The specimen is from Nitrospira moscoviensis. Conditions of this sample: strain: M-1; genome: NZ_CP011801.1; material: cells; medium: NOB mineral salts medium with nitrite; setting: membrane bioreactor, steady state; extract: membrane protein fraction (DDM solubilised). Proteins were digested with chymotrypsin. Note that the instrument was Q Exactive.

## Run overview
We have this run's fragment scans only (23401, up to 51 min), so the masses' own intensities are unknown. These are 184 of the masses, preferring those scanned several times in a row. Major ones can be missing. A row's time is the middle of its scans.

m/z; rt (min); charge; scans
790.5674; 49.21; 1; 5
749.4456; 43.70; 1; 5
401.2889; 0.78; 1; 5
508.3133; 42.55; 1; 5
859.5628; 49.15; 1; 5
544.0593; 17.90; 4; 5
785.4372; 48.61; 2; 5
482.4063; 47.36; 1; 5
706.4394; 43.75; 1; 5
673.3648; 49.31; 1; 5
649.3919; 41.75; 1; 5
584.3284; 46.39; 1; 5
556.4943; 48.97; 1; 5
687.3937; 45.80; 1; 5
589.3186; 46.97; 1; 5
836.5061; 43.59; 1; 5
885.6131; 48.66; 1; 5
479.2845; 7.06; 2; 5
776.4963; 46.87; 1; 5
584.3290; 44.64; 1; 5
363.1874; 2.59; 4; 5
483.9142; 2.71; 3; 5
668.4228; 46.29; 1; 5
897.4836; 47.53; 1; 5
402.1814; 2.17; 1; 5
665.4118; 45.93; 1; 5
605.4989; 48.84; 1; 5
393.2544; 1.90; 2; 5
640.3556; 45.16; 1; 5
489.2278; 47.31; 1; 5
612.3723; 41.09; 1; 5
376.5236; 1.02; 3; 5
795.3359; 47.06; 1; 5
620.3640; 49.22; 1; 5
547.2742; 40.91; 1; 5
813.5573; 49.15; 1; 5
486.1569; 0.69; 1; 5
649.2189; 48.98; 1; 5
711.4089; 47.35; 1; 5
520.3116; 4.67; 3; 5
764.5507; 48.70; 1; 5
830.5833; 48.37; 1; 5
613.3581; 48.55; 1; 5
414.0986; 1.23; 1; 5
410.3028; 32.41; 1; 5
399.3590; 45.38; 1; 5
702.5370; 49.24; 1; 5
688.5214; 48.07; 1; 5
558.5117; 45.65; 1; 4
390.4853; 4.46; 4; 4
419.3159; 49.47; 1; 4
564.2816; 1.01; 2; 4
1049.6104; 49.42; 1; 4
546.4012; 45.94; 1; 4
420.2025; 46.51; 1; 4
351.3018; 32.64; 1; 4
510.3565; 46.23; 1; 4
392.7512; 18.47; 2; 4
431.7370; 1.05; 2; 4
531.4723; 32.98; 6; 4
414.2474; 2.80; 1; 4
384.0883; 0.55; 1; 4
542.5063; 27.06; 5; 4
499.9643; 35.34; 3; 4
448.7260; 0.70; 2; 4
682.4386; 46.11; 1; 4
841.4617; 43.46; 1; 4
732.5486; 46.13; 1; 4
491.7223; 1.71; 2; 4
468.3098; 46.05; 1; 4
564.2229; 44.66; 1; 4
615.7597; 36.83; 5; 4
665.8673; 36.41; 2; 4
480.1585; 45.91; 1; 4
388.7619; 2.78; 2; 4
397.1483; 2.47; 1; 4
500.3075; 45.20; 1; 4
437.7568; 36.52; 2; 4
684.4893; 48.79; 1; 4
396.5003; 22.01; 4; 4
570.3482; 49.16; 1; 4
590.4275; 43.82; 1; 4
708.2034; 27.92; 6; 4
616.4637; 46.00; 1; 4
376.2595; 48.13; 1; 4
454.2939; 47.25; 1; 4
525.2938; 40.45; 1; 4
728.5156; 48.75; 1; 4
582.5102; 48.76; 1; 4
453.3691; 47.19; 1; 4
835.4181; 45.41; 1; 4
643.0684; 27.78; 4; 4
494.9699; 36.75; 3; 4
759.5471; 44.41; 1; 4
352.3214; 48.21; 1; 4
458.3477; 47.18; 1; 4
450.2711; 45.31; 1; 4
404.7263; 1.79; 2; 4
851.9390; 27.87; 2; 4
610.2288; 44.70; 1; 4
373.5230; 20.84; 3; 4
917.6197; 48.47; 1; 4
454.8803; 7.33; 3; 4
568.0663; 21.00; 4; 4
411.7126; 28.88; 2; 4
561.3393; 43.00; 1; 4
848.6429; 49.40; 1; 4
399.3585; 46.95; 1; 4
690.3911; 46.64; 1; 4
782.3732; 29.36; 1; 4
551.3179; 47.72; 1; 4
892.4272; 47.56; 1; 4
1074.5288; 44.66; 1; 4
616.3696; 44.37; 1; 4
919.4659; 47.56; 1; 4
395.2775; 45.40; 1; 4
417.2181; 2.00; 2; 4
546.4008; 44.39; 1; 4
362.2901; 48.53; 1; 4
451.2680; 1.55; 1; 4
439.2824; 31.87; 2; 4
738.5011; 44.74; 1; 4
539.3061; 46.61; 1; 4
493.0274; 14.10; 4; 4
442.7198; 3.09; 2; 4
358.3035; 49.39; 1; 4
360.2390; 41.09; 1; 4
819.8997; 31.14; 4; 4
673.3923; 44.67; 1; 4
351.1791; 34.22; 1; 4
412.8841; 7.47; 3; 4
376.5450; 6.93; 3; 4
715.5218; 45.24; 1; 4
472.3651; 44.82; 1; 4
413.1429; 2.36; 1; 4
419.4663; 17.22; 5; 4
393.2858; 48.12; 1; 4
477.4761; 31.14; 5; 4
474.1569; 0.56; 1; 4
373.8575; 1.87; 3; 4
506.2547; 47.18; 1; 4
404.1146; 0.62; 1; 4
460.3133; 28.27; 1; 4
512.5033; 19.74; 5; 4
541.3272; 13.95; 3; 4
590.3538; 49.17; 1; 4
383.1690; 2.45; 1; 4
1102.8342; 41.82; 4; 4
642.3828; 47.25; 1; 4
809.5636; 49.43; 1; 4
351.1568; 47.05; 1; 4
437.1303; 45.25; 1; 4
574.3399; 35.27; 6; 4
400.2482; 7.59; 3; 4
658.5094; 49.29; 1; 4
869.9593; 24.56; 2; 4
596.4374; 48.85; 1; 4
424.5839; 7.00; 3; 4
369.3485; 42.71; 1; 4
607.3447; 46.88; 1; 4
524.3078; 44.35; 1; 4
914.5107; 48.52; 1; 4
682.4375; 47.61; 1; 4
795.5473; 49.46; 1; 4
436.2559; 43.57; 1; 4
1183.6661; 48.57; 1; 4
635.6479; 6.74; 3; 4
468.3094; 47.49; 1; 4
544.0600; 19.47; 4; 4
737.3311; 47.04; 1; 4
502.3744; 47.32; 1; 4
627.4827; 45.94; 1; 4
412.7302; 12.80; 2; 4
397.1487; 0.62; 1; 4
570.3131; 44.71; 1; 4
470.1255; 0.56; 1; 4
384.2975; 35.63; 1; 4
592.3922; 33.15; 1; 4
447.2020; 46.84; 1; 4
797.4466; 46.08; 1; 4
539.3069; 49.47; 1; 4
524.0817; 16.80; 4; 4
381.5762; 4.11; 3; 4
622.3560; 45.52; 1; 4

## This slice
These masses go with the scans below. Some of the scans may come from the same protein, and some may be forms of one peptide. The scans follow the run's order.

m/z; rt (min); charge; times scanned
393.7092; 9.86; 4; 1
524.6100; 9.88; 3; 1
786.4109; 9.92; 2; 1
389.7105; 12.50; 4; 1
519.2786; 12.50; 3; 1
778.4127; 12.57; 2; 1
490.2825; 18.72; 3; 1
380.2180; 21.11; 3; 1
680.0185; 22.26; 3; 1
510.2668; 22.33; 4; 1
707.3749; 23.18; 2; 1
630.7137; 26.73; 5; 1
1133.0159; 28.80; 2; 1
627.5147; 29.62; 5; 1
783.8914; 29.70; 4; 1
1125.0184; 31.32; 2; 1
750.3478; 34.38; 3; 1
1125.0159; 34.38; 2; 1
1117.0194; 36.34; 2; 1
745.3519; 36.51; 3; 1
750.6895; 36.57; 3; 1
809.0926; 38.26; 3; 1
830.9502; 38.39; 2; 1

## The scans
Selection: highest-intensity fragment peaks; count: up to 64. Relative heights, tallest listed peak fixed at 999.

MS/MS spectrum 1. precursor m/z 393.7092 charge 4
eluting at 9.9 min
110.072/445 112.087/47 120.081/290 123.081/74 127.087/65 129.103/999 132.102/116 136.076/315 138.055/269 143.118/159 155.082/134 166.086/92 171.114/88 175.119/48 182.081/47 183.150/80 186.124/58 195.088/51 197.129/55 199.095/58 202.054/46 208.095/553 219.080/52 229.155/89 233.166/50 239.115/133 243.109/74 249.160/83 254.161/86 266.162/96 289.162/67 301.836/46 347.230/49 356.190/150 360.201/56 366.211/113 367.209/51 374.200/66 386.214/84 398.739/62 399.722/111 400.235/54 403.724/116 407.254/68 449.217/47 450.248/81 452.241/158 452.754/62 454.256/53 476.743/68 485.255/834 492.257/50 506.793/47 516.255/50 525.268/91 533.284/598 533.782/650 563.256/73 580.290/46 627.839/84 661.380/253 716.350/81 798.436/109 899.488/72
Rank 1: VAM(+15.99)GGQITHKPRNF
Match probability: 0.99
Also possible: none found
Protein: Putative Nitrite oxidoreductase, cytochrome c containing membrane subunit (NITMOv2_3640, A0A0K2GHE3)
Peak annotations: y4 at 533.284, H immonium at 110.072, F immonium at 120.081, y5 at 661.380, a2 at 143.118, y6++ at 399.722, y6 at 798.436, y1 at 166.086, b2 at 171.114, y11++ at 627.839, y7++ at 450.248, internal GGQ at 243.109, y7 at 899.488, internal THK at 367.209, y4-NH3 at 516.255, y8++ at 506.793, R-NH3 immonium at 112.087

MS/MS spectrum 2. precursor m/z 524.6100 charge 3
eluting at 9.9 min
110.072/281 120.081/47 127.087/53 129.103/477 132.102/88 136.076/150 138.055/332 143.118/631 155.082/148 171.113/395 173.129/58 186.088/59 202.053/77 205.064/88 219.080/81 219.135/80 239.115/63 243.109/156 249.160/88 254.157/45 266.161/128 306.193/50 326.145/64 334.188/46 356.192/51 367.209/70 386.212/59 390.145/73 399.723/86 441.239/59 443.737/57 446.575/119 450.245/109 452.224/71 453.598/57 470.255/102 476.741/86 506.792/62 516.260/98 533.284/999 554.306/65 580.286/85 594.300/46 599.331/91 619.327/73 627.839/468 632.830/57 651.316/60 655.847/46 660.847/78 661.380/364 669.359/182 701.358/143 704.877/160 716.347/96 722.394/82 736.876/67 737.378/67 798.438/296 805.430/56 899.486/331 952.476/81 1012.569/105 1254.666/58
Same neutral mass as scan 1, in a different charge state and at about the same time. Recurring here: that scan's y4, y5, y6, y6++, y7, y7++, y8++ and y11++.
Rank 1: VAM(+15.99)GGQITHKPRNF
Match probability: 0.99
Also possible: none found
Protein: Putative Nitrite oxidoreductase, cytochrome c containing membrane subunit (NITMOv2_3640, A0A0K2GHE3)
Peak annotations: y4 at 533.284, a2 at 143.118, y11++ at 627.839, b2 at 171.113, y5 at 661.380, y7 at 899.486, y6 at 798.438, H immonium at 110.072, y12-CH4SO++ at 669.359, y13-CH4SO++ at 704.877, internal GGQ at 243.109, y12++ at 701.358, internal HK at 266.161, y7++ at 450.245, y8 at 1012.569, y4-NH3 at 516.260, y10++ at 599.331, internal M(+15.99)G at 205.064, y6++ at 399.723, internal AM(+15.99) at 219.080, y11-NH3++ at 619.327, internal M(+15.99)GGQ at 390.145, internal THK at 367.209, y13++ M+1 at 737.378, y13++ at 736.876, internal TH at 239.115, y8++ at 506.792, y7-H2O++ at 441.239, internal GQ at 186.088, y11 at 1254.666, internal GGQI at 356.192, F immonium at 120.081

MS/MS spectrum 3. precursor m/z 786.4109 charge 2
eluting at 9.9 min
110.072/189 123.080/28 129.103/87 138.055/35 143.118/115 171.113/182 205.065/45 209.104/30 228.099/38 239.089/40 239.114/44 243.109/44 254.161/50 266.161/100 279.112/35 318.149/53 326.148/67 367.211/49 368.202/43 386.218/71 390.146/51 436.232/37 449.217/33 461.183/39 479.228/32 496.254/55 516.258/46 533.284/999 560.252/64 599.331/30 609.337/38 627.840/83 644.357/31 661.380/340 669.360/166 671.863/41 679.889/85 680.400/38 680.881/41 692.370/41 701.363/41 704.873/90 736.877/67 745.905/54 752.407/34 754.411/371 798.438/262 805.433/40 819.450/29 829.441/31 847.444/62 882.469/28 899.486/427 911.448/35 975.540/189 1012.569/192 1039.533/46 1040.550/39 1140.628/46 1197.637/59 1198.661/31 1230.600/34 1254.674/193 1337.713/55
Same neutral mass as scan 1, in a different charge state and at about the same time. The peaks in common include scan 1's b2, y4, y5, y6, y7 and y11++.
Rank 1: VAM(+15.99)GGQITHKPRNF
Match probability: 0.99
Also possible: none found
Protein: Putative Nitrite oxidoreductase, cytochrome c containing membrane subunit (NITMOv2_3640, A0A0K2GHE3)
Peak annotations: y4 at 533.284, y7 at 899.486, p-CH4SO++ at 754.411, y5 at 661.380, y6 at 798.438, y11 at 1254.674, y8 at 1012.569, b10-CH4SO at 975.540, H immonium at 110.072, b2 at 171.113, y12-CH4SO++ at 669.360, a2 at 143.118, internal HK at 266.161, y13-CH4SO++ at 704.873, y11++ at 627.840, y13++ at 736.877, b6 at 560.252, b9-CH4SO at 847.444, y12-CH4SO at 1337.713, b6-CH4SO at 496.254, b3 at 318.149, internal M(+15.99)GGQ at 390.146, internal PR at 254.161, internal THK at 367.211, b10 at 1039.533, y9 at 1140.628, y4-NH3 at 516.258, internal M(+15.99)G at 205.065, internal TH at 239.114, internal GGQ at 243.109, internal PRN at 368.202, y12++ at 701.363, b7-CH4SO at 609.337, y3 at 436.232, b9 at 911.448, y5-NH3 at 644.357, y10++ at 599.331, y7-NH3 at 882.469

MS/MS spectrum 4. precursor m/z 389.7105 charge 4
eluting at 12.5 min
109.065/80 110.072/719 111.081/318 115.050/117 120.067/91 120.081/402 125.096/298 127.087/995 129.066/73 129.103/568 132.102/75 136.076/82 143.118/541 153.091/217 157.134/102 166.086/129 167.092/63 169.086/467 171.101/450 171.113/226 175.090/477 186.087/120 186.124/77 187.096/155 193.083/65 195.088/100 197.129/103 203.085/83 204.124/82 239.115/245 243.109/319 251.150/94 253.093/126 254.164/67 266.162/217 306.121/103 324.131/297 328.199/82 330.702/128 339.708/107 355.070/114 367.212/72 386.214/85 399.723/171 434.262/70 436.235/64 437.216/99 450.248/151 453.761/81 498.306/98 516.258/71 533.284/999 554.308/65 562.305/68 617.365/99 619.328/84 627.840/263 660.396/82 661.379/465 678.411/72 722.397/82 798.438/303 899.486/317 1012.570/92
Compared with scan 3, the neutral mass is about 15.99 Da lighter. Recurring here: that scan's b2, y3, y4, y5, y6, y7, y8 and y11++.
Rank 1: VAMGGQITHKPRNF
Match probability: 0.99
Also possible: none found
Protein: Putative Nitrite oxidoreductase, cytochrome c containing membrane subunit (NITMOv2_3640, A0A0K2GHE3)
Peak annotations: y4 at 533.284, H immonium at 110.072, a2 at 143.118, y5 at 661.379, F immonium at 120.081, internal GGQ at 243.109, y7 at 899.486, y6 at 798.438, y11++ at 627.840, b2 at 171.113, y6++ at 399.723, y7++ at 450.248, y1 at 166.086, y8 at 1012.570, y11-NH3++ at 619.328, internal THK at 367.212, y4-NH3 at 516.258, y9-NH3++ at 562.305, y3 at 436.235

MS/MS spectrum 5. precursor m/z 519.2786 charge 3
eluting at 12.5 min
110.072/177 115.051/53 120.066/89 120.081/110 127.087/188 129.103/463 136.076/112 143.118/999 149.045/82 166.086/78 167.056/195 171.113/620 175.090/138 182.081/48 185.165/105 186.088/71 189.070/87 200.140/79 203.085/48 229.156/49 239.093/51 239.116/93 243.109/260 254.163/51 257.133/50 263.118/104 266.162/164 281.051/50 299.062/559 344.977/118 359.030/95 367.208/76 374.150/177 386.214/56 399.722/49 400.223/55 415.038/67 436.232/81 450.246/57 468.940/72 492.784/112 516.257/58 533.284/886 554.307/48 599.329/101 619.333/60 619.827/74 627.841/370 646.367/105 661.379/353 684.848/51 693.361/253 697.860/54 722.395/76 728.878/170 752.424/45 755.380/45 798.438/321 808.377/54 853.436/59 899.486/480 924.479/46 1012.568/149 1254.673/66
Same neutral mass as scan 4, in a different charge state and at about the same time. Shared peaks include that scan's y4, y5, y6, y6++, y7, y7++, y8 and y11++.
Rank 1: VAMGGQITHKPRNF
Match probability: 0.99
Also possible: none found
Protein: Putative Nitrite oxidoreductase, cytochrome c containing membrane subunit (NITMOv2_3640, A0A0K2GHE3)
Peak annotations: a2 at 143.118, y4 at 533.284, b2 at 171.113, y7 at 899.486, y11++ at 627.841, y5 at 661.379, y6 at 798.438, internal GGQ at 243.109, y12++ at 693.361, internal MGGQ at 374.150, H immonium at 110.072, y13++ at 728.878, internal HK at 266.162, y8 at 1012.568, internal AM-CO at 175.090, F immonium at 120.081, y10++ at 599.329, internal TH at 239.116, internal MG at 189.070, y3 at 436.232, y1 at 166.086, internal THK at 367.208, internal GQ at 186.088, y11 at 1254.673, y4-NH3 at 516.257, y7++ at 450.246, internal GQIT at 400.223, internal GG at 115.051, y12-NH3++ at 684.848, internal PR at 254.163, y6++ at 399.722, internal AM at 203.085

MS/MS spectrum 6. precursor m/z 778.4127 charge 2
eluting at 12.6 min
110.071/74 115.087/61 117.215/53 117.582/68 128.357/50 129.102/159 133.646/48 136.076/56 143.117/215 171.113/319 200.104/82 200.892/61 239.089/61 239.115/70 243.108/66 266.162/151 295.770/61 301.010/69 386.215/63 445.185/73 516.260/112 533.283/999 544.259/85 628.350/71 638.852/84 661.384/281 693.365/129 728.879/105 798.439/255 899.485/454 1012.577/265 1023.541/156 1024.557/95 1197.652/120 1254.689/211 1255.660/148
Same neutral mass as scan 4, at another charge and at about the same time. Shared peaks include scan 4's b2, y4, y5, y6, y7 and y8.
Rank 1: VAMGGQITHKPRNF
Match probability: 0.99
Also possible: none found
Protein: Putative Nitrite oxidoreductase, cytochrome c containing membrane subunit (NITMOv2_3640, A0A0K2GHE3)
Peak annotations: y4 at 533.283, y7 at 899.485, b2 at 171.113, y5 at 661.384, y8 at 1012.577, y6 at 798.439, a2 at 143.117, y11 at 1254.689, b10 at 1023.541, internal HK at 266.162, y12++ at 693.365, y10 at 1197.652, y4-NH3 at 516.260, y13++ at 728.879, b6 at 544.259, b12++ at 638.852, H immonium at 110.071, internal TH at 239.115, internal GGQ at 243.108

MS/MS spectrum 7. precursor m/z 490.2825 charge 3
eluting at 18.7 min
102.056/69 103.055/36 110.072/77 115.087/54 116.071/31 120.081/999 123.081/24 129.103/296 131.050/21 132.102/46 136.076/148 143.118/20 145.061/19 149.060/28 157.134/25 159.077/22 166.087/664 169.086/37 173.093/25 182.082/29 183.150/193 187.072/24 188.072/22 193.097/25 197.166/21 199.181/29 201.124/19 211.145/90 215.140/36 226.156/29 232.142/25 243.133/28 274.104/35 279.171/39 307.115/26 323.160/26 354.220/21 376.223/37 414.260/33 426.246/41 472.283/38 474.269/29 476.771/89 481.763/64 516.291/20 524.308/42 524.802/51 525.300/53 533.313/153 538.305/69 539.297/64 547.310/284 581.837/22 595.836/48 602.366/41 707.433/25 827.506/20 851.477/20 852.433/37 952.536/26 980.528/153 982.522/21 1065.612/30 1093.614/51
Rank 1: KIRHTASGELPLF
Match probability: 0.99
Also possible: none found
Protein: Putative Nitrite oxidoreductase, cytochrome c containing membrane subunit (NITMOv2_3640, A0A0K2GHE3)
Peak annotations: F immonium at 120.081, y1 at 166.087, b10++ at 547.310, internal LP-CO at 183.150, b9 at 980.528, internal LP at 211.145, H immonium at 110.072, E immonium at 102.056, b10-H2O++ at 538.305, b9-H2O++ at 481.763, b10 at 1093.614, b11++ at 595.836, b8++ at 426.246, y2 at 279.171, y3 at 376.223, internal EL-CO at 215.140, internal SGE at 274.104, a10 at 1065.612, internal EL at 243.133, a9 at 952.536, b6 at 707.433, internal TA at 173.093, internal GE at 187.072, internal AS at 159.077, b6++ at 354.220, internal SG at 145.061

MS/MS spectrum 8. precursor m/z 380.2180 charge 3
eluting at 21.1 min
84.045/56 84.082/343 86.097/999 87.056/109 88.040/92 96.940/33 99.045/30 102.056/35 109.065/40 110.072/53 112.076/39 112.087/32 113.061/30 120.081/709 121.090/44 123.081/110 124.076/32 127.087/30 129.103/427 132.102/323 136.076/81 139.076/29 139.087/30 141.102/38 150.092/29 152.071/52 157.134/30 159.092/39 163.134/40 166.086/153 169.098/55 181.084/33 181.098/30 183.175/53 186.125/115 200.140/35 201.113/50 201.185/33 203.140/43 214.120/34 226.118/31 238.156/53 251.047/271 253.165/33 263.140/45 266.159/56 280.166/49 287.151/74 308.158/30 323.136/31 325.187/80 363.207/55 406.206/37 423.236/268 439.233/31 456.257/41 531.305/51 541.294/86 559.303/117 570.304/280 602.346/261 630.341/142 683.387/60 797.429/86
Rank 1: NVKNIFRTF
Match probability: 0.99
Also possible: none found
Protein: Putative Nitrite oxidoreductase, cytochrome c containing membrane subunit (NITMOv2_3640, A0A0K2GHE3)
Peak annotations: L/I immonium at 86.097, F immonium at 120.081, K-NH3 immonium at 84.082, y4 at 570.304, y3 at 423.236, y1 at 166.086, a2 at 186.125, a1 at 87.056, y6 at 797.429, b3-NH3 at 325.187, y5 at 683.387, internal NIFR at 531.305, b4 at 456.257, y3-NH3 at 406.206, b2 at 214.120, R-NH3 immonium at 112.087, b4-NH3 at 439.233

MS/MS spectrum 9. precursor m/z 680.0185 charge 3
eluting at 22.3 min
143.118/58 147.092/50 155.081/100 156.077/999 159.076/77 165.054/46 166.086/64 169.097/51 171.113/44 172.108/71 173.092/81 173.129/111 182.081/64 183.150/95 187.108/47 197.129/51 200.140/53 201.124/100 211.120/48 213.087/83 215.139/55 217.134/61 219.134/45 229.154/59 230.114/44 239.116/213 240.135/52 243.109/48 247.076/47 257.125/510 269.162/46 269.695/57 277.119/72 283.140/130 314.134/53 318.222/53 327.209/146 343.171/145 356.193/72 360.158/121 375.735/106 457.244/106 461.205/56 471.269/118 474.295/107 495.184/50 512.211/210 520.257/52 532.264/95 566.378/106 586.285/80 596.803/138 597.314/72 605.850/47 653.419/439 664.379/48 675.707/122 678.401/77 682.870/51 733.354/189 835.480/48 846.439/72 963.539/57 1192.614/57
Rank 1: DARKPIPGQNDLFETVTH
Match probability: 0.99
Also possible: none found
Protein: Putative Nitrite oxidoreductase, cytochrome c containing membrane subunit (NITMOv2_3640, A0A0K2GHE3)
Peak annotations: y1 at 156.077, y2 at 257.125, y2-H2O at 239.116, internal PGQND at 512.211, y6 at 733.354, b3 at 343.171, b11++ at 596.803, internal PGQ at 283.140, b4 at 471.269, internal TV-CO at 173.129, y4 at 457.244, internal PG at 155.081, internal TV at 201.124, y5 at 586.285, a2 at 159.076, y7 at 846.439, internal FE at 277.119, y3 at 356.193, b11 at 1192.614, b9 at 963.539, internal QN at 243.109, b6-NH3 at 664.379, b8 at 835.480

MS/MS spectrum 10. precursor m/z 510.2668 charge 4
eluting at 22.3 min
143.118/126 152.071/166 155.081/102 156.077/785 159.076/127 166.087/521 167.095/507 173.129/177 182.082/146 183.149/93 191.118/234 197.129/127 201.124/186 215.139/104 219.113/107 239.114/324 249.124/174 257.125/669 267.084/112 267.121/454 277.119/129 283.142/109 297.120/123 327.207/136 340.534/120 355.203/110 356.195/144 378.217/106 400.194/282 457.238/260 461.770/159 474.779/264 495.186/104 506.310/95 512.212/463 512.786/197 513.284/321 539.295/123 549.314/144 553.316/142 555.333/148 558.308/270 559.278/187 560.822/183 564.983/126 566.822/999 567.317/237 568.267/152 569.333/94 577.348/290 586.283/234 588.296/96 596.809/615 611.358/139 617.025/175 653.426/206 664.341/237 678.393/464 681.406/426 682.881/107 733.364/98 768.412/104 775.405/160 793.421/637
Same neutral mass as scan 9, at another charge and at about the same time. Recurring here: scan 9's b11++, y1, y2, y3, y4 and y5.
Rank 1: DARKPIPGQNDLFETVTH
Match probability: 0.99
Also possible: none found
Protein: Putative Nitrite oxidoreductase, cytochrome c containing membrane subunit (NITMOv2_3640, A0A0K2GHE3)
Peak annotations: y1 at 156.077, y2 at 257.125, b11++ at 596.809, internal PGQND at 512.212, b6 at 681.406, y2-H2O at 239.114, y4 at 457.238, y5 at 586.283, y3 at 356.195, a2 at 159.076, b10++ at 539.295, internal PGQ at 283.142, b11-NH3++ at 588.296

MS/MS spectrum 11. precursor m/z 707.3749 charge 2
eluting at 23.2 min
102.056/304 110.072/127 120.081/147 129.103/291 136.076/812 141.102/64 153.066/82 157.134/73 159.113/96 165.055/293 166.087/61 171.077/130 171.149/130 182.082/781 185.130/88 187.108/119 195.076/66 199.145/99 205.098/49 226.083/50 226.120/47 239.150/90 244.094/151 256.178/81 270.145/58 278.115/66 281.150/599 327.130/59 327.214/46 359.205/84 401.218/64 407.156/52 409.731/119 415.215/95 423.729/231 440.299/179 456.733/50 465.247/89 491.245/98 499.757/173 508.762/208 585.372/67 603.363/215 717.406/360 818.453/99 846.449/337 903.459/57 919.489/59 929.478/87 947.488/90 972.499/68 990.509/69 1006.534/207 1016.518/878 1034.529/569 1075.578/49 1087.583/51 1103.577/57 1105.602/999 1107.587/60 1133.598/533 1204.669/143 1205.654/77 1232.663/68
Rank 1: VRALYNETSVVY
Match probability: 0.99
Also possible: none found
Protein: Putative Nitrite oxidoreductase, cytochrome c containing membrane subunit (NITMOv2_3640, A0A0K2GHE3)
Peak annotations: a10 at 1105.602, b9-H2O at 1016.518, Y immonium at 136.076, y1 at 182.082, y2 at 281.150, b9 at 1034.529, b10 at 1133.598, b6 at 717.406, b7 at 846.449, E immonium at 102.056, b7++ at 423.729, b5 at 603.363, b9-H2O++ at 508.762, a9 at 1006.534, b4 at 440.299, internal NE at 244.094, a11 at 1204.669, internal VV-CO at 171.149, internal SV at 187.108, internal VV at 199.145, a7 at 818.453, internal SV-CO at 159.113, b7-NH3++ at 415.215, b8 at 947.488, b2-NH3 at 239.150, b8-H2O++ at 465.247, internal AL at 185.130, b8-H2O at 929.478, b6++ at 359.205, b2 at 256.178, internal AL-CO at 157.134, b11 at 1232.663, internal YN at 278.115, internal YNE at 407.156, internal NE-H2O at 226.083, b3 at 327.214

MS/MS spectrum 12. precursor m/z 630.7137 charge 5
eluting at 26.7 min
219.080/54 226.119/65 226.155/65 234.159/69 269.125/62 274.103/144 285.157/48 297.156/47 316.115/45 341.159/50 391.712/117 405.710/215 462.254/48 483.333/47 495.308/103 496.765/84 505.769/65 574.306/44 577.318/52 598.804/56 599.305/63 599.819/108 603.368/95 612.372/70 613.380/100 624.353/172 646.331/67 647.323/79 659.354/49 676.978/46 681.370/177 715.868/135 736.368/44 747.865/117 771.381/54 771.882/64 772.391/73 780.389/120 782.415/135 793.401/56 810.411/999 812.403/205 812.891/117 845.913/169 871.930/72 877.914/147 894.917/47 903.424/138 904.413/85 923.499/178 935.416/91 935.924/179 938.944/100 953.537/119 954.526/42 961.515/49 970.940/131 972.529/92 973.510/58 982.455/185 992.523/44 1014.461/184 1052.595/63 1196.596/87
Rank 1: VVPARAVEGEISADMENEM(+15.99)WQKAPRRY picked at isotope +1
Match probability: 0.55
Also possible: VVPARAVEGEISADM(+15.99)ENEMWQKAPRRY picked at isotope +1 0.05
Positional isomers that this scan does not fully resolve.
Protein: Putative Nitrite oxidoreductase, cytochrome c containing membrane subunit (NITMOv2_3640, A0A0K2GHE3), if the peptide is right
Peak annotations for the first candidate: y12++ at 812.403, y16-CH4SO++ at 982.455, y16++ at 1014.461, y14++ M+1 at 935.924, y13-CH4SO++ at 845.913, y13++ at 877.914, y14-CH4SO++ at 903.424, y11-CH4SO++ at 715.868, y15++ at 970.940, y12-CH4SO++ at 780.389, y11++ at 747.865, y15-CH4SO++ at 938.944, y14++ at 935.416, y4-NH3 at 574.306

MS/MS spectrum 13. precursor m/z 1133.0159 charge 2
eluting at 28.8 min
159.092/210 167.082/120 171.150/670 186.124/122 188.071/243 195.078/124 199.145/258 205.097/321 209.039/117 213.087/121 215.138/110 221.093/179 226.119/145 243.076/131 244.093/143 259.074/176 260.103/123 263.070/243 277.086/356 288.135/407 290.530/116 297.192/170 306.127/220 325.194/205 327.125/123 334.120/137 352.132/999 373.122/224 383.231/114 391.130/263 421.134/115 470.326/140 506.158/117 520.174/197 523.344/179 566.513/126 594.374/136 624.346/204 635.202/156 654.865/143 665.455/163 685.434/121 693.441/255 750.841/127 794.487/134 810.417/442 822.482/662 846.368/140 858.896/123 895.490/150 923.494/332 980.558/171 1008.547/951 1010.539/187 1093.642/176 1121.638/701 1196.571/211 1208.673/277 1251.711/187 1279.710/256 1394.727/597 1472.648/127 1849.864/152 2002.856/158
Rank 1: VVPARAVEGEISADM(+15.99)ENEM(+15.99)W
Match probability: 0.99
Also possible: none found
Protein: Putative Nitrite oxidoreductase, cytochrome c containing membrane subunit (NITMOv2_3640, A0A0K2GHE3)
Peak annotations: y2 at 352.132, b10 at 1008.547, b11 at 1121.638, a2 at 171.150, b8 at 822.482, b14 at 1394.727, y2-CH4SO at 288.135, internal M(+15.99)E at 277.086, y1 at 205.097, b12 at 1208.673, internal M(+15.99)EN at 391.130, b2 at 199.145, b13 at 1279.710, b7 at 693.441, internal DM(+15.99) at 263.070, internal M(+15.99)EN-H2O at 373.122, W immonium at 159.092, internal PARAVE at 624.346, internal M(+15.99)ENE at 520.174, a13 at 1251.711, internal M(+15.99)E-H2O at 259.074, a11 at 1093.642, a10 at 980.558, internal EN at 244.093, y2-H2O at 334.120, b6 at 594.374, a8 at 794.487, internal DM(+15.99)EN at 506.158

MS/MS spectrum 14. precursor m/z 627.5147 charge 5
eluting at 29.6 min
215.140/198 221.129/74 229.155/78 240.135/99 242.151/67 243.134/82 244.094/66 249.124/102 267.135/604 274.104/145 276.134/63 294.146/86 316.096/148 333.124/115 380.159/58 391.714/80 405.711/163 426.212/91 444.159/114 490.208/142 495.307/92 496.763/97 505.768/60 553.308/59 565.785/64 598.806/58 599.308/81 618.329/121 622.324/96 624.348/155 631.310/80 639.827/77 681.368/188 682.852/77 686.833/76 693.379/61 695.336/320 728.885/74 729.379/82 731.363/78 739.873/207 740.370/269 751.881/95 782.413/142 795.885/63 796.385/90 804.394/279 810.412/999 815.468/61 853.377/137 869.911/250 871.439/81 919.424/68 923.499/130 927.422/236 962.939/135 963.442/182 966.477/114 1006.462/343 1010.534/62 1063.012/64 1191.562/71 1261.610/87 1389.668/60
Rank 1: VVPARAVEGEISADMENEMWQKAPRRY picked at isotope +1
Match probability: 0.90
Also possible: none found
Protein: Putative Nitrite oxidoreductase, cytochrome c containing membrane subunit (NITMOv2_3640, A0A0K2GHE3)
Peak annotations: y16++ at 1006.462, y12++ at 804.394, y11++ M+1 at 740.370, y13++ at 869.911, y14++ at 927.422, y11++ at 739.873, y15++ M+1 at 963.442, internal PARAVE at 624.348, internal SAD at 274.104, y15++ at 962.939, y9++ at 618.329, internal PARAV at 495.307, y12-NH3++ M+1 at 796.385, y11-NH3++ at 731.363, y10++ at 682.852, y17++ at 1063.012, y12-NH3++ at 795.885, b25-NH3++ at 1389.668

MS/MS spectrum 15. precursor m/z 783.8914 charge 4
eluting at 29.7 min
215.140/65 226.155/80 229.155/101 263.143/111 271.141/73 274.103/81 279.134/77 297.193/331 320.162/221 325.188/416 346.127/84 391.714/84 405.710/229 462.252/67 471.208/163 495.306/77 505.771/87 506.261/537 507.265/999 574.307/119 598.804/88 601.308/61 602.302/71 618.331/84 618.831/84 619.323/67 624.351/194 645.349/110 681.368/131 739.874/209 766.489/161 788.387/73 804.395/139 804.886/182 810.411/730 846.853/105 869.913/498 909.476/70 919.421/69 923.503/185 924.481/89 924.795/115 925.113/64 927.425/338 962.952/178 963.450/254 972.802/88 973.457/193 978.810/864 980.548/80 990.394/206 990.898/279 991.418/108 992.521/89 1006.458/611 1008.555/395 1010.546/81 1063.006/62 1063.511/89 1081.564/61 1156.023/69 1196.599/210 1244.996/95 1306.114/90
Rank 1: VVPARAVEGEISADMENEMWQKAPRRY
Match probability: 0.90
Also possible: none found
Protein: Putative Nitrite oxidoreductase, cytochrome c containing membrane subunit (NITMOv2_3640, A0A0K2GHE3)
Peak annotations: y25+++ at 978.810, y16++ at 1006.458, y13++ at 869.913, b10 at 1008.555, y14++ at 927.425, internal KAP at 297.193, y15++ M+1 at 963.450, y11++ at 739.874, internal PARAVE at 624.351, y15++ at 962.952, y12++ at 804.395, y4-NH3 at 574.307, y5-NH3 at 645.349, y17++ M+1 at 1063.511, y9++ M+1 at 618.831, y9++ at 618.331, internal SAD at 274.103, internal PARAV at 495.306, y17++ at 1063.006

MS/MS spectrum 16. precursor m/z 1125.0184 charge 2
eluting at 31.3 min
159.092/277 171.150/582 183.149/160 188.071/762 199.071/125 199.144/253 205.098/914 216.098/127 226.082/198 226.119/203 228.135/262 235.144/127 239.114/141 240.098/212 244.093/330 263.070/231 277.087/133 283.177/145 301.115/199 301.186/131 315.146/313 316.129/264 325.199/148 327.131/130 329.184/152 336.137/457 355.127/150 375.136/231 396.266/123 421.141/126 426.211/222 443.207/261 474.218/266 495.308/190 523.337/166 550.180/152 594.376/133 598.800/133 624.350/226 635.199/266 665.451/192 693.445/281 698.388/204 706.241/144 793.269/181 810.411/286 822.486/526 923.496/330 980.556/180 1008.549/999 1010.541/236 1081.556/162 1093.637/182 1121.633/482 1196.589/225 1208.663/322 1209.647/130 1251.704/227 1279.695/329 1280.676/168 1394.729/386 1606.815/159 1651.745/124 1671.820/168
Relative to scan 13, the neutral mass is about 16.00 Da lighter. Recurring here: that scan's b7, b8, b10, b11, b12, b13, b14 and y1. Shifted by that mass: that scan's y2 to 336.137.
Rank 1: VVPARAVEGEISADM(+15.99)ENEMW
Match probability: 0.98
Also possible: none found
Protein: Putative Nitrite oxidoreductase, cytochrome c containing membrane subunit (NITMOv2_3640, A0A0K2GHE3)
Peak annotations: b10 at 1008.549, y1 at 205.098, a2 at 171.150, b8 at 822.486, b11 at 1121.633, y2 at 336.137, b14 at 1394.729, b13 at 1279.695, b12 at 1208.663, b7 at 693.445, W immonium at 159.092, b2 at 199.144, internal NEM at 375.136, a13 at 1251.704, internal PARAVE at 624.350, a7 at 665.451, internal PARAV at 495.308, a11 at 1093.637, a10 at 980.556, b5 at 523.337, b16-CH4SO at 1606.815, internal PAR at 325.199, b6 at 594.376, internal SADM(+15.99) at 421.141

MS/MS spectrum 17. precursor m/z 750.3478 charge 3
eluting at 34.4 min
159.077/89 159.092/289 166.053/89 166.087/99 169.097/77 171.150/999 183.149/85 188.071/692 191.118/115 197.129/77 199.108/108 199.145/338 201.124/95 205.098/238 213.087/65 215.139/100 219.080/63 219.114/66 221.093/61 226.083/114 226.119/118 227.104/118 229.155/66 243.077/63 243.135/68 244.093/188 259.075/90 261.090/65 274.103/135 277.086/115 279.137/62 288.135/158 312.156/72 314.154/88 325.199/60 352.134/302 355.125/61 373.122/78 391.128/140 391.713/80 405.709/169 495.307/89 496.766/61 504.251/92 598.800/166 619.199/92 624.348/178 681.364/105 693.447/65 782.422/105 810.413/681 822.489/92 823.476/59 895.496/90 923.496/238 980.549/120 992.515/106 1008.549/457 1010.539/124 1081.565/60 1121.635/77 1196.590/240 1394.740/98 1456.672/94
Same neutral mass as scan 16, in a different charge state, but 3 min later. A modification may sit on another residue here, which would move the fragments between the two sites. Recurring here: that scan's b2, b7, b8, b10, b11, b14 and y1.
Rank 1: VVPARAVEGEISADMENEM(+15.99)W
Match probability: 0.85
Also possible: none found
Protein: Putative Nitrite oxidoreductase, cytochrome c containing membrane subunit (NITMOv2_3640, A0A0K2GHE3)
Peak annotations: a2 at 171.150, b10 at 1008.549, b2 at 199.145, y2 at 352.134, W immonium at 159.092, y1 at 205.098, internal PARAVE at 624.348, y2-CH4SO at 288.135, internal NEM(+15.99) at 391.128, internal SAD at 274.103, b14 at 1394.740, b8 at 822.489, internal PARAV at 495.307, internal NEM(+15.99)-H2O at 373.122, b11 at 1121.635, b7 at 693.447, internal PAR at 325.199

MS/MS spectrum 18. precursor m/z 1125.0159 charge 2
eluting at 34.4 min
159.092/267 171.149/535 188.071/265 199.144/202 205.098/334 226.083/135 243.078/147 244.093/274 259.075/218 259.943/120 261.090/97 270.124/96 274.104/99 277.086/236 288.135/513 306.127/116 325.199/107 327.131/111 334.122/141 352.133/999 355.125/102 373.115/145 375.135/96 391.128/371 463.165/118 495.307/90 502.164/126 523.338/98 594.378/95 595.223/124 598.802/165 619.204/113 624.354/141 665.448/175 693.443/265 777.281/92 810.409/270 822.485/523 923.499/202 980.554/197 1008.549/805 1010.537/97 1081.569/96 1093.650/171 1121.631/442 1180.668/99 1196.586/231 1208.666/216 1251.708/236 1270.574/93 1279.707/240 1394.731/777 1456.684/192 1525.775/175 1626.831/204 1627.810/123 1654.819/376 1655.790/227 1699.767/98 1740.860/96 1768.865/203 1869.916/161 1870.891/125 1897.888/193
The same neutral mass as scan 17, at another charge and at about the same time. The peaks in common include that scan's b2, b7, b8, b10, b11, b14, y1 and y2.
Rank 1: VVPARAVEGEISADMENEM(+15.99)W
Match probability: 0.99
Also possible: none found
Protein: Putative Nitrite oxidoreductase, cytochrome c containing membrane subunit (NITMOv2_3640, A0A0K2GHE3)
Peak annotations: y2 at 352.133, b10 at 1008.549, b14 at 1394.731, a2 at 171.149, b8 at 822.485, y2-CH4SO at 288.135, b11 at 1121.631, b16 at 1654.819, internal NEM(+15.99) at 391.128, y1 at 205.098, internal EN at 244.093, W immonium at 159.092, b7 at 693.443, b13 at 1279.707, internal EM(+15.99) at 277.086, a13 at 1251.708, internal EM(+15.99)-H2O at 259.075, b12 at 1208.666, b17 at 1768.865, b2 at 199.144, a10 at 980.554, b18 at 1897.888, a7 at 665.448, b15 at 1525.775, a18 at 1869.916, y2-H2O at 334.122, internal EN-H2O at 226.083, y4 at 595.223, y3-H2O at 463.165, internal PAR at 325.199, internal SAD at 274.104, a12 at 1180.668, b5 at 523.338, internal ME at 261.090, internal MEN at 375.135, a17 at 1740.860, b6 at 594.378, internal PARAV at 495.307

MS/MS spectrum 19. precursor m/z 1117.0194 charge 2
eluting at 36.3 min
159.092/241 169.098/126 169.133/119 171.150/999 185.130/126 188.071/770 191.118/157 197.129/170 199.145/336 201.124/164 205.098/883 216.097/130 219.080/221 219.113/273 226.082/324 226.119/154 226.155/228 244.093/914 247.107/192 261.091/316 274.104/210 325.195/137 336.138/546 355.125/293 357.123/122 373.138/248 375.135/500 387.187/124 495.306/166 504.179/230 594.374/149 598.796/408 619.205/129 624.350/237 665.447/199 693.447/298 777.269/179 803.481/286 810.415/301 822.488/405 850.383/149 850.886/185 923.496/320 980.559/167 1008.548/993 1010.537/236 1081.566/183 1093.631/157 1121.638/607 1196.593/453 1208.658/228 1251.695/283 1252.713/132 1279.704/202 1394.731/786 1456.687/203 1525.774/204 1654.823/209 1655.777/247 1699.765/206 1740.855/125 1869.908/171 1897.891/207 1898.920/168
Against scan 18, this peptide measures about 15.99 Da lighter. Shared peaks include that scan's b11, b12, b13, b14, b15, b16, b18 and y1. Shifted by that mass: scan 18's y2 to 336.138.
Rank 1: VVPARAVEGEISADMENEMW
Match probability: 0.99
Also possible: none found
Protein: Putative Nitrite oxidoreductase, cytochrome c containing membrane subunit (NITMOv2_3640, A0A0K2GHE3)
Peak annotations: a2 at 171.150, b10 at 1008.548, y1 at 205.098, b14 at 1394.731, b11 at 1121.638, y2 at 336.138, internal MEN at 375.135, b8 at 822.488, b2 at 199.145, b7 at 693.447, internal ENE-H2O at 355.125, internal ENE at 373.138, W immonium at 159.092, internal PARAVE at 624.350, internal MENE at 504.179, b12 at 1208.658, internal SAD at 274.104, b16 at 1654.823, b18 at 1897.891, b15 at 1525.774, b13 at 1279.704, a7 at 665.447, a18 at 1869.908, a10 at 980.559, internal PARAV at 495.306, b6 at 594.374, internal GEIS at 387.187, internal MEN-H2O at 357.123

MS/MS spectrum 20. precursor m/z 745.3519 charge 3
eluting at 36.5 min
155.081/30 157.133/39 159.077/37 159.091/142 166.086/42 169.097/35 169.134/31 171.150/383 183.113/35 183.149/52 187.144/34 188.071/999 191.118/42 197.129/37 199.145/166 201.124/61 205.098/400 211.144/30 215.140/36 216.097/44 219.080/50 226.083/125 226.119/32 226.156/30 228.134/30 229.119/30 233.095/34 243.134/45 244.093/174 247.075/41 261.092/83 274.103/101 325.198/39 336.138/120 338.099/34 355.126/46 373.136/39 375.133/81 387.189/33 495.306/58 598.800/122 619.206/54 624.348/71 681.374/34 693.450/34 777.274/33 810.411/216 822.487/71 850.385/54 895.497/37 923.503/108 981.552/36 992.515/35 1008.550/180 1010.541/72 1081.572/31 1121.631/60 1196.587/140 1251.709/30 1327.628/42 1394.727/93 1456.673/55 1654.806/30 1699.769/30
Rank 1: VVPARAVEGEISADMENEMW picked at isotope +1
Match probability: 0.90
Also possible: none found
Protein: Putative Nitrite oxidoreductase, cytochrome c containing membrane subunit (NITMOv2_3640, A0A0K2GHE3)
Peak annotations: y1 at 205.098, a2 at 171.150, b10 at 1008.550, b2 at 199.145, W immonium at 159.091, y2 at 336.138, internal SAD at 274.103, b14 at 1394.727, internal MEN at 375.133, b8 at 822.487, internal PARAVE at 624.348, b11 at 1121.631, internal PARAV at 495.306, internal ENE-H2O at 355.126, internal ENE at 373.136, internal PAR at 325.198, b7 at 693.450, internal GEIS at 387.189, b16 at 1654.806

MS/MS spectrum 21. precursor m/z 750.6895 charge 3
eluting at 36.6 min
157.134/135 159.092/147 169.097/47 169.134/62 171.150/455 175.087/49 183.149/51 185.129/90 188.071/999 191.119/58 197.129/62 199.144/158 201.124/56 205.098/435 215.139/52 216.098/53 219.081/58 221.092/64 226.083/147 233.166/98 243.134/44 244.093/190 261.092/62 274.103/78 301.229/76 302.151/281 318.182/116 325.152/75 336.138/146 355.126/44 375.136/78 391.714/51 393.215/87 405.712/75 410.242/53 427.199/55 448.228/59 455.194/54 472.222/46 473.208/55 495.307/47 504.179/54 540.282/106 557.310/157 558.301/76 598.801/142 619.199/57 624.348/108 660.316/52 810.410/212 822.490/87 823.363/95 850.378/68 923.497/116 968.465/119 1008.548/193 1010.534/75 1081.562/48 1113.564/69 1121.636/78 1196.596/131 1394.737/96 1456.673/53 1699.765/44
Rank 1: VVPARAVEGEISADM(+15.99)ENEMW picked at isotope +1
Match probability: 0.90
Also possible: none found
Protein: Putative Nitrite oxidoreductase, cytochrome c containing membrane subunit (NITMOv2_3640, A0A0K2GHE3)
Peak annotations: a2 at 171.150, y1 at 205.098, b10 at 1008.548, b2 at 199.144, W immonium at 159.092, y2 at 336.138, internal PARAVE at 624.348, b14 at 1394.737, b8 at 822.490, b11 at 1121.636, internal NEM at 375.136, internal SAD at 274.103, internal ENEM at 504.179, internal PARAV at 495.307

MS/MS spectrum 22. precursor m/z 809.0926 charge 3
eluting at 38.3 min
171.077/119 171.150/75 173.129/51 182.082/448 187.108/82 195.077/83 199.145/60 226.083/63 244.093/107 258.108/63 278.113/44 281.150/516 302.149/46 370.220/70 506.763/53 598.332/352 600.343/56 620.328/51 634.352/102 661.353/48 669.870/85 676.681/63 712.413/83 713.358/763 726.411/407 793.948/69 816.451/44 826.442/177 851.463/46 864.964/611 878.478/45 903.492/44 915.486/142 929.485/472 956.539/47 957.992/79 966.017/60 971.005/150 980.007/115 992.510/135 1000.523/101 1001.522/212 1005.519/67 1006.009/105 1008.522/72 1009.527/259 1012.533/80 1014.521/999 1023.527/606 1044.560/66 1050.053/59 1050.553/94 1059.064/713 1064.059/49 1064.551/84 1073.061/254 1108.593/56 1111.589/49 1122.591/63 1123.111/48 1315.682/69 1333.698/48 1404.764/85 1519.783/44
Against scan 11, this peptide measures about 1011.52 Da heavier. Shared peaks include that scan's y1 and y2. Shifted by that mass, divided by the ion's charge: that scan's b6++ to 864.964 (b14++ here), b7++ to 929.485 (b15++ here).
Rank 1: VNRIDDIWVRALYNETSVVY
Match probability: 0.99
Also possible: none found
Protein: Putative Nitrite oxidoreductase, cytochrome c containing membrane subunit (NITMOv2_3640, A0A0K2GHE3)
Peak annotations: b17-H2O++ at 1014.521, b6 at 713.358, b14++ at 864.964, b17++ at 1023.527, y2 at 281.150, b15++ at 929.485, y1 at 182.082, b12++ at 726.411, b5 at 598.332, b18++ at 1073.061, b7 at 826.442, b16-H2O++ at 971.005, b16++ at 980.007, internal NE at 244.093, b10++ at 634.352, b11++ at 669.870, b18-NH3++ at 1064.551, internal SV at 187.108, internal VV-CO at 171.150, b3 at 370.220, internal NE-H2O at 226.083, b19++ at 1122.591, internal VV at 199.145, b8++ at 506.763, b18-H2O++ at 1064.059, b9 at 1111.589, b11-NH3++ at 661.353, internal YN at 278.113

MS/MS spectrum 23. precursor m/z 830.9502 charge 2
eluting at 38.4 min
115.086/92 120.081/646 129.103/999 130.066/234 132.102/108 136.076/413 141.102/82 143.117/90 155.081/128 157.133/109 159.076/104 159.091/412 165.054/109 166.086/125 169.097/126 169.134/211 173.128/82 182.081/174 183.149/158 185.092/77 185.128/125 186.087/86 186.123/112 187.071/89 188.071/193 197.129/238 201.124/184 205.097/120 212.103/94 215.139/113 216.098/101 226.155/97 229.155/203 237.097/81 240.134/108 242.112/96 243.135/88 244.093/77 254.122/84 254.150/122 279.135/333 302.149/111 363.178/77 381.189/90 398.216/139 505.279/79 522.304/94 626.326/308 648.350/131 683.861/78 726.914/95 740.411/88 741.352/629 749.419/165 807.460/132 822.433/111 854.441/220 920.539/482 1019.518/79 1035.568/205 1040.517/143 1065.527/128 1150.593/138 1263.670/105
Rank 1: (+27.99)-VNRIDDIWVRALY
Match probability: 0.85
Also possible: none found
Protein: Putative Nitrite oxidoreductase, cytochrome c containing membrane subunit (NITMOv2_3640, A0A0K2GHE3)
Peak annotations: b6 at 741.352, y7 at 920.539, Y immonium at 136.076, W immonium at 159.091, b5 at 626.326, b7 at 854.441, y8 at 1035.568, y1 at 182.081, b8 at 1040.517, b3 at 398.216, y9 at 1150.593, y6 at 807.460, b10++ at 648.350, p-NH3++ at 822.433, y10 at 1263.670, b2 at 242.112, y4 at 522.304, b3-NH3 at 381.189, b12++ at 740.411, y4-NH3 at 505.279, b11++ at 683.861

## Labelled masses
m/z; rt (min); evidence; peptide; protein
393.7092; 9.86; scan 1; VAM(+15.99)GGQITHKPRNF; Putative Nitrite oxidoreductase, cytochrome c containing membrane subunit (A0A0K2GHE3)
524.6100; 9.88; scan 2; VAM(+15.99)GGQITHKPRNF; Putative Nitrite oxidoreductase, cytochrome c containing membrane subunit (A0A0K2GHE3)
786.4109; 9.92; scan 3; VAM(+15.99)GGQITHKPRNF; Putative Nitrite oxidoreductase, cytochrome c containing membrane subunit (A0A0K2GHE3)
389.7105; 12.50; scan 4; VAMGGQITHKPRNF; Putative Nitrite oxidoreductase, cytochrome c containing membrane subunit (A0A0K2GHE3)
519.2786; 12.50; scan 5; VAMGGQITHKPRNF; Putative Nitrite oxidoreductase, cytochrome c containing membrane subunit (A0A0K2GHE3)
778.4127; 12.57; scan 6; VAMGGQITHKPRNF; Putative Nitrite oxidoreductase, cytochrome c containing membrane subunit (A0A0K2GHE3)
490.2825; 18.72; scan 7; KIRHTASGELPLF; Putative Nitrite oxidoreductase, cytochrome c containing membrane subunit (A0A0K2GHE3)
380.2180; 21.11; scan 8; NVKNIFRTF; Putative Nitrite oxidoreductase, cytochrome c containing membrane subunit (A0A0K2GHE3)
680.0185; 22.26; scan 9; DARKPIPGQNDLFETVTH; Putative Nitrite oxidoreductase, cytochrome c containing membrane subunit (A0A0K2GHE3)
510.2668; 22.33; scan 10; DARKPIPGQNDLFETVTH; Putative Nitrite oxidoreductase, cytochrome c containing membrane subunit (A0A0K2GHE3)
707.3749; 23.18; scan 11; VRALYNETSVVY; Putative Nitrite oxidoreductase, cytochrome c containing membrane subunit (A0A0K2GHE3)
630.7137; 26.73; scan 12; VVPARAVEGEISADMENEM(+15.99)WQKAPRRY picked at isotope +1 (uncertain); Putative Nitrite oxidoreductase, cytochrome c containing membrane subunit (A0A0K2GHE3), if the peptide is right
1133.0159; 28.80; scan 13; VVPARAVEGEISADM(+15.99)ENEM(+15.99)W; Putative Nitrite oxidoreductase, cytochrome c containing membrane subunit (A0A0K2GHE3)
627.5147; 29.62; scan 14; VVPARAVEGEISADMENEMWQKAPRRY picked at isotope +1; Putative Nitrite oxidoreductase, cytochrome c containing membrane subunit (A0A0K2GHE3)
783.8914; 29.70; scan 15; VVPARAVEGEISADMENEMWQKAPRRY; Putative Nitrite oxidoreductase, cytochrome c containing membrane subunit (A0A0K2GHE3)
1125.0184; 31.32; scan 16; VVPARAVEGEISADM(+15.99)ENEMW; Putative Nitrite oxidoreductase, cytochrome c containing membrane subunit (A0A0K2GHE3)
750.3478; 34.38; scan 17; VVPARAVEGEISADMENEM(+15.99)W; Putative Nitrite oxidoreductase, cytochrome c containing membrane subunit (A0A0K2GHE3)
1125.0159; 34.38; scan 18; VVPARAVEGEISADMENEM(+15.99)W; Putative Nitrite oxidoreductase, cytochrome c containing membrane subunit (A0A0K2GHE3)
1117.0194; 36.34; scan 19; VVPARAVEGEISADMENEMW; Putative Nitrite oxidoreductase, cytochrome c containing membrane subunit (A0A0K2GHE3)
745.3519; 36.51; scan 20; VVPARAVEGEISADMENEMW picked at isotope +1; Putative Nitrite oxidoreductase, cytochrome c containing membrane subunit (A0A0K2GHE3)
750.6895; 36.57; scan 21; VVPARAVEGEISADM(+15.99)ENEMW picked at isotope +1; Putative Nitrite oxidoreductase, cytochrome c containing membrane subunit (A0A0K2GHE3)
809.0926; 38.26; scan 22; VNRIDDIWVRALYNETSVVY; Putative Nitrite oxidoreductase, cytochrome c containing membrane subunit (A0A0K2GHE3)
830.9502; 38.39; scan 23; (+27.99)-VNRIDDIWVRALY; Putative Nitrite oxidoreductase, cytochrome c containing membrane subunit (A0A0K2GHE3)

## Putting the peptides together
- Scans 1, 2, 3, 4, 5, 6, 7, 8, 9, 10, 11, 13, 14, 15, 16, 17, 18, 19, 20, 21, 22 and 23: 9 peptides of Putative Nitrite oxidoreductase, cytochrome c containing membrane subunit (NITMOv2_3640, A0A0K2GHE3). These scans cover residues 96-126, 245-253 and 308-368 of its 591 residues. Scan 12 may belong here too.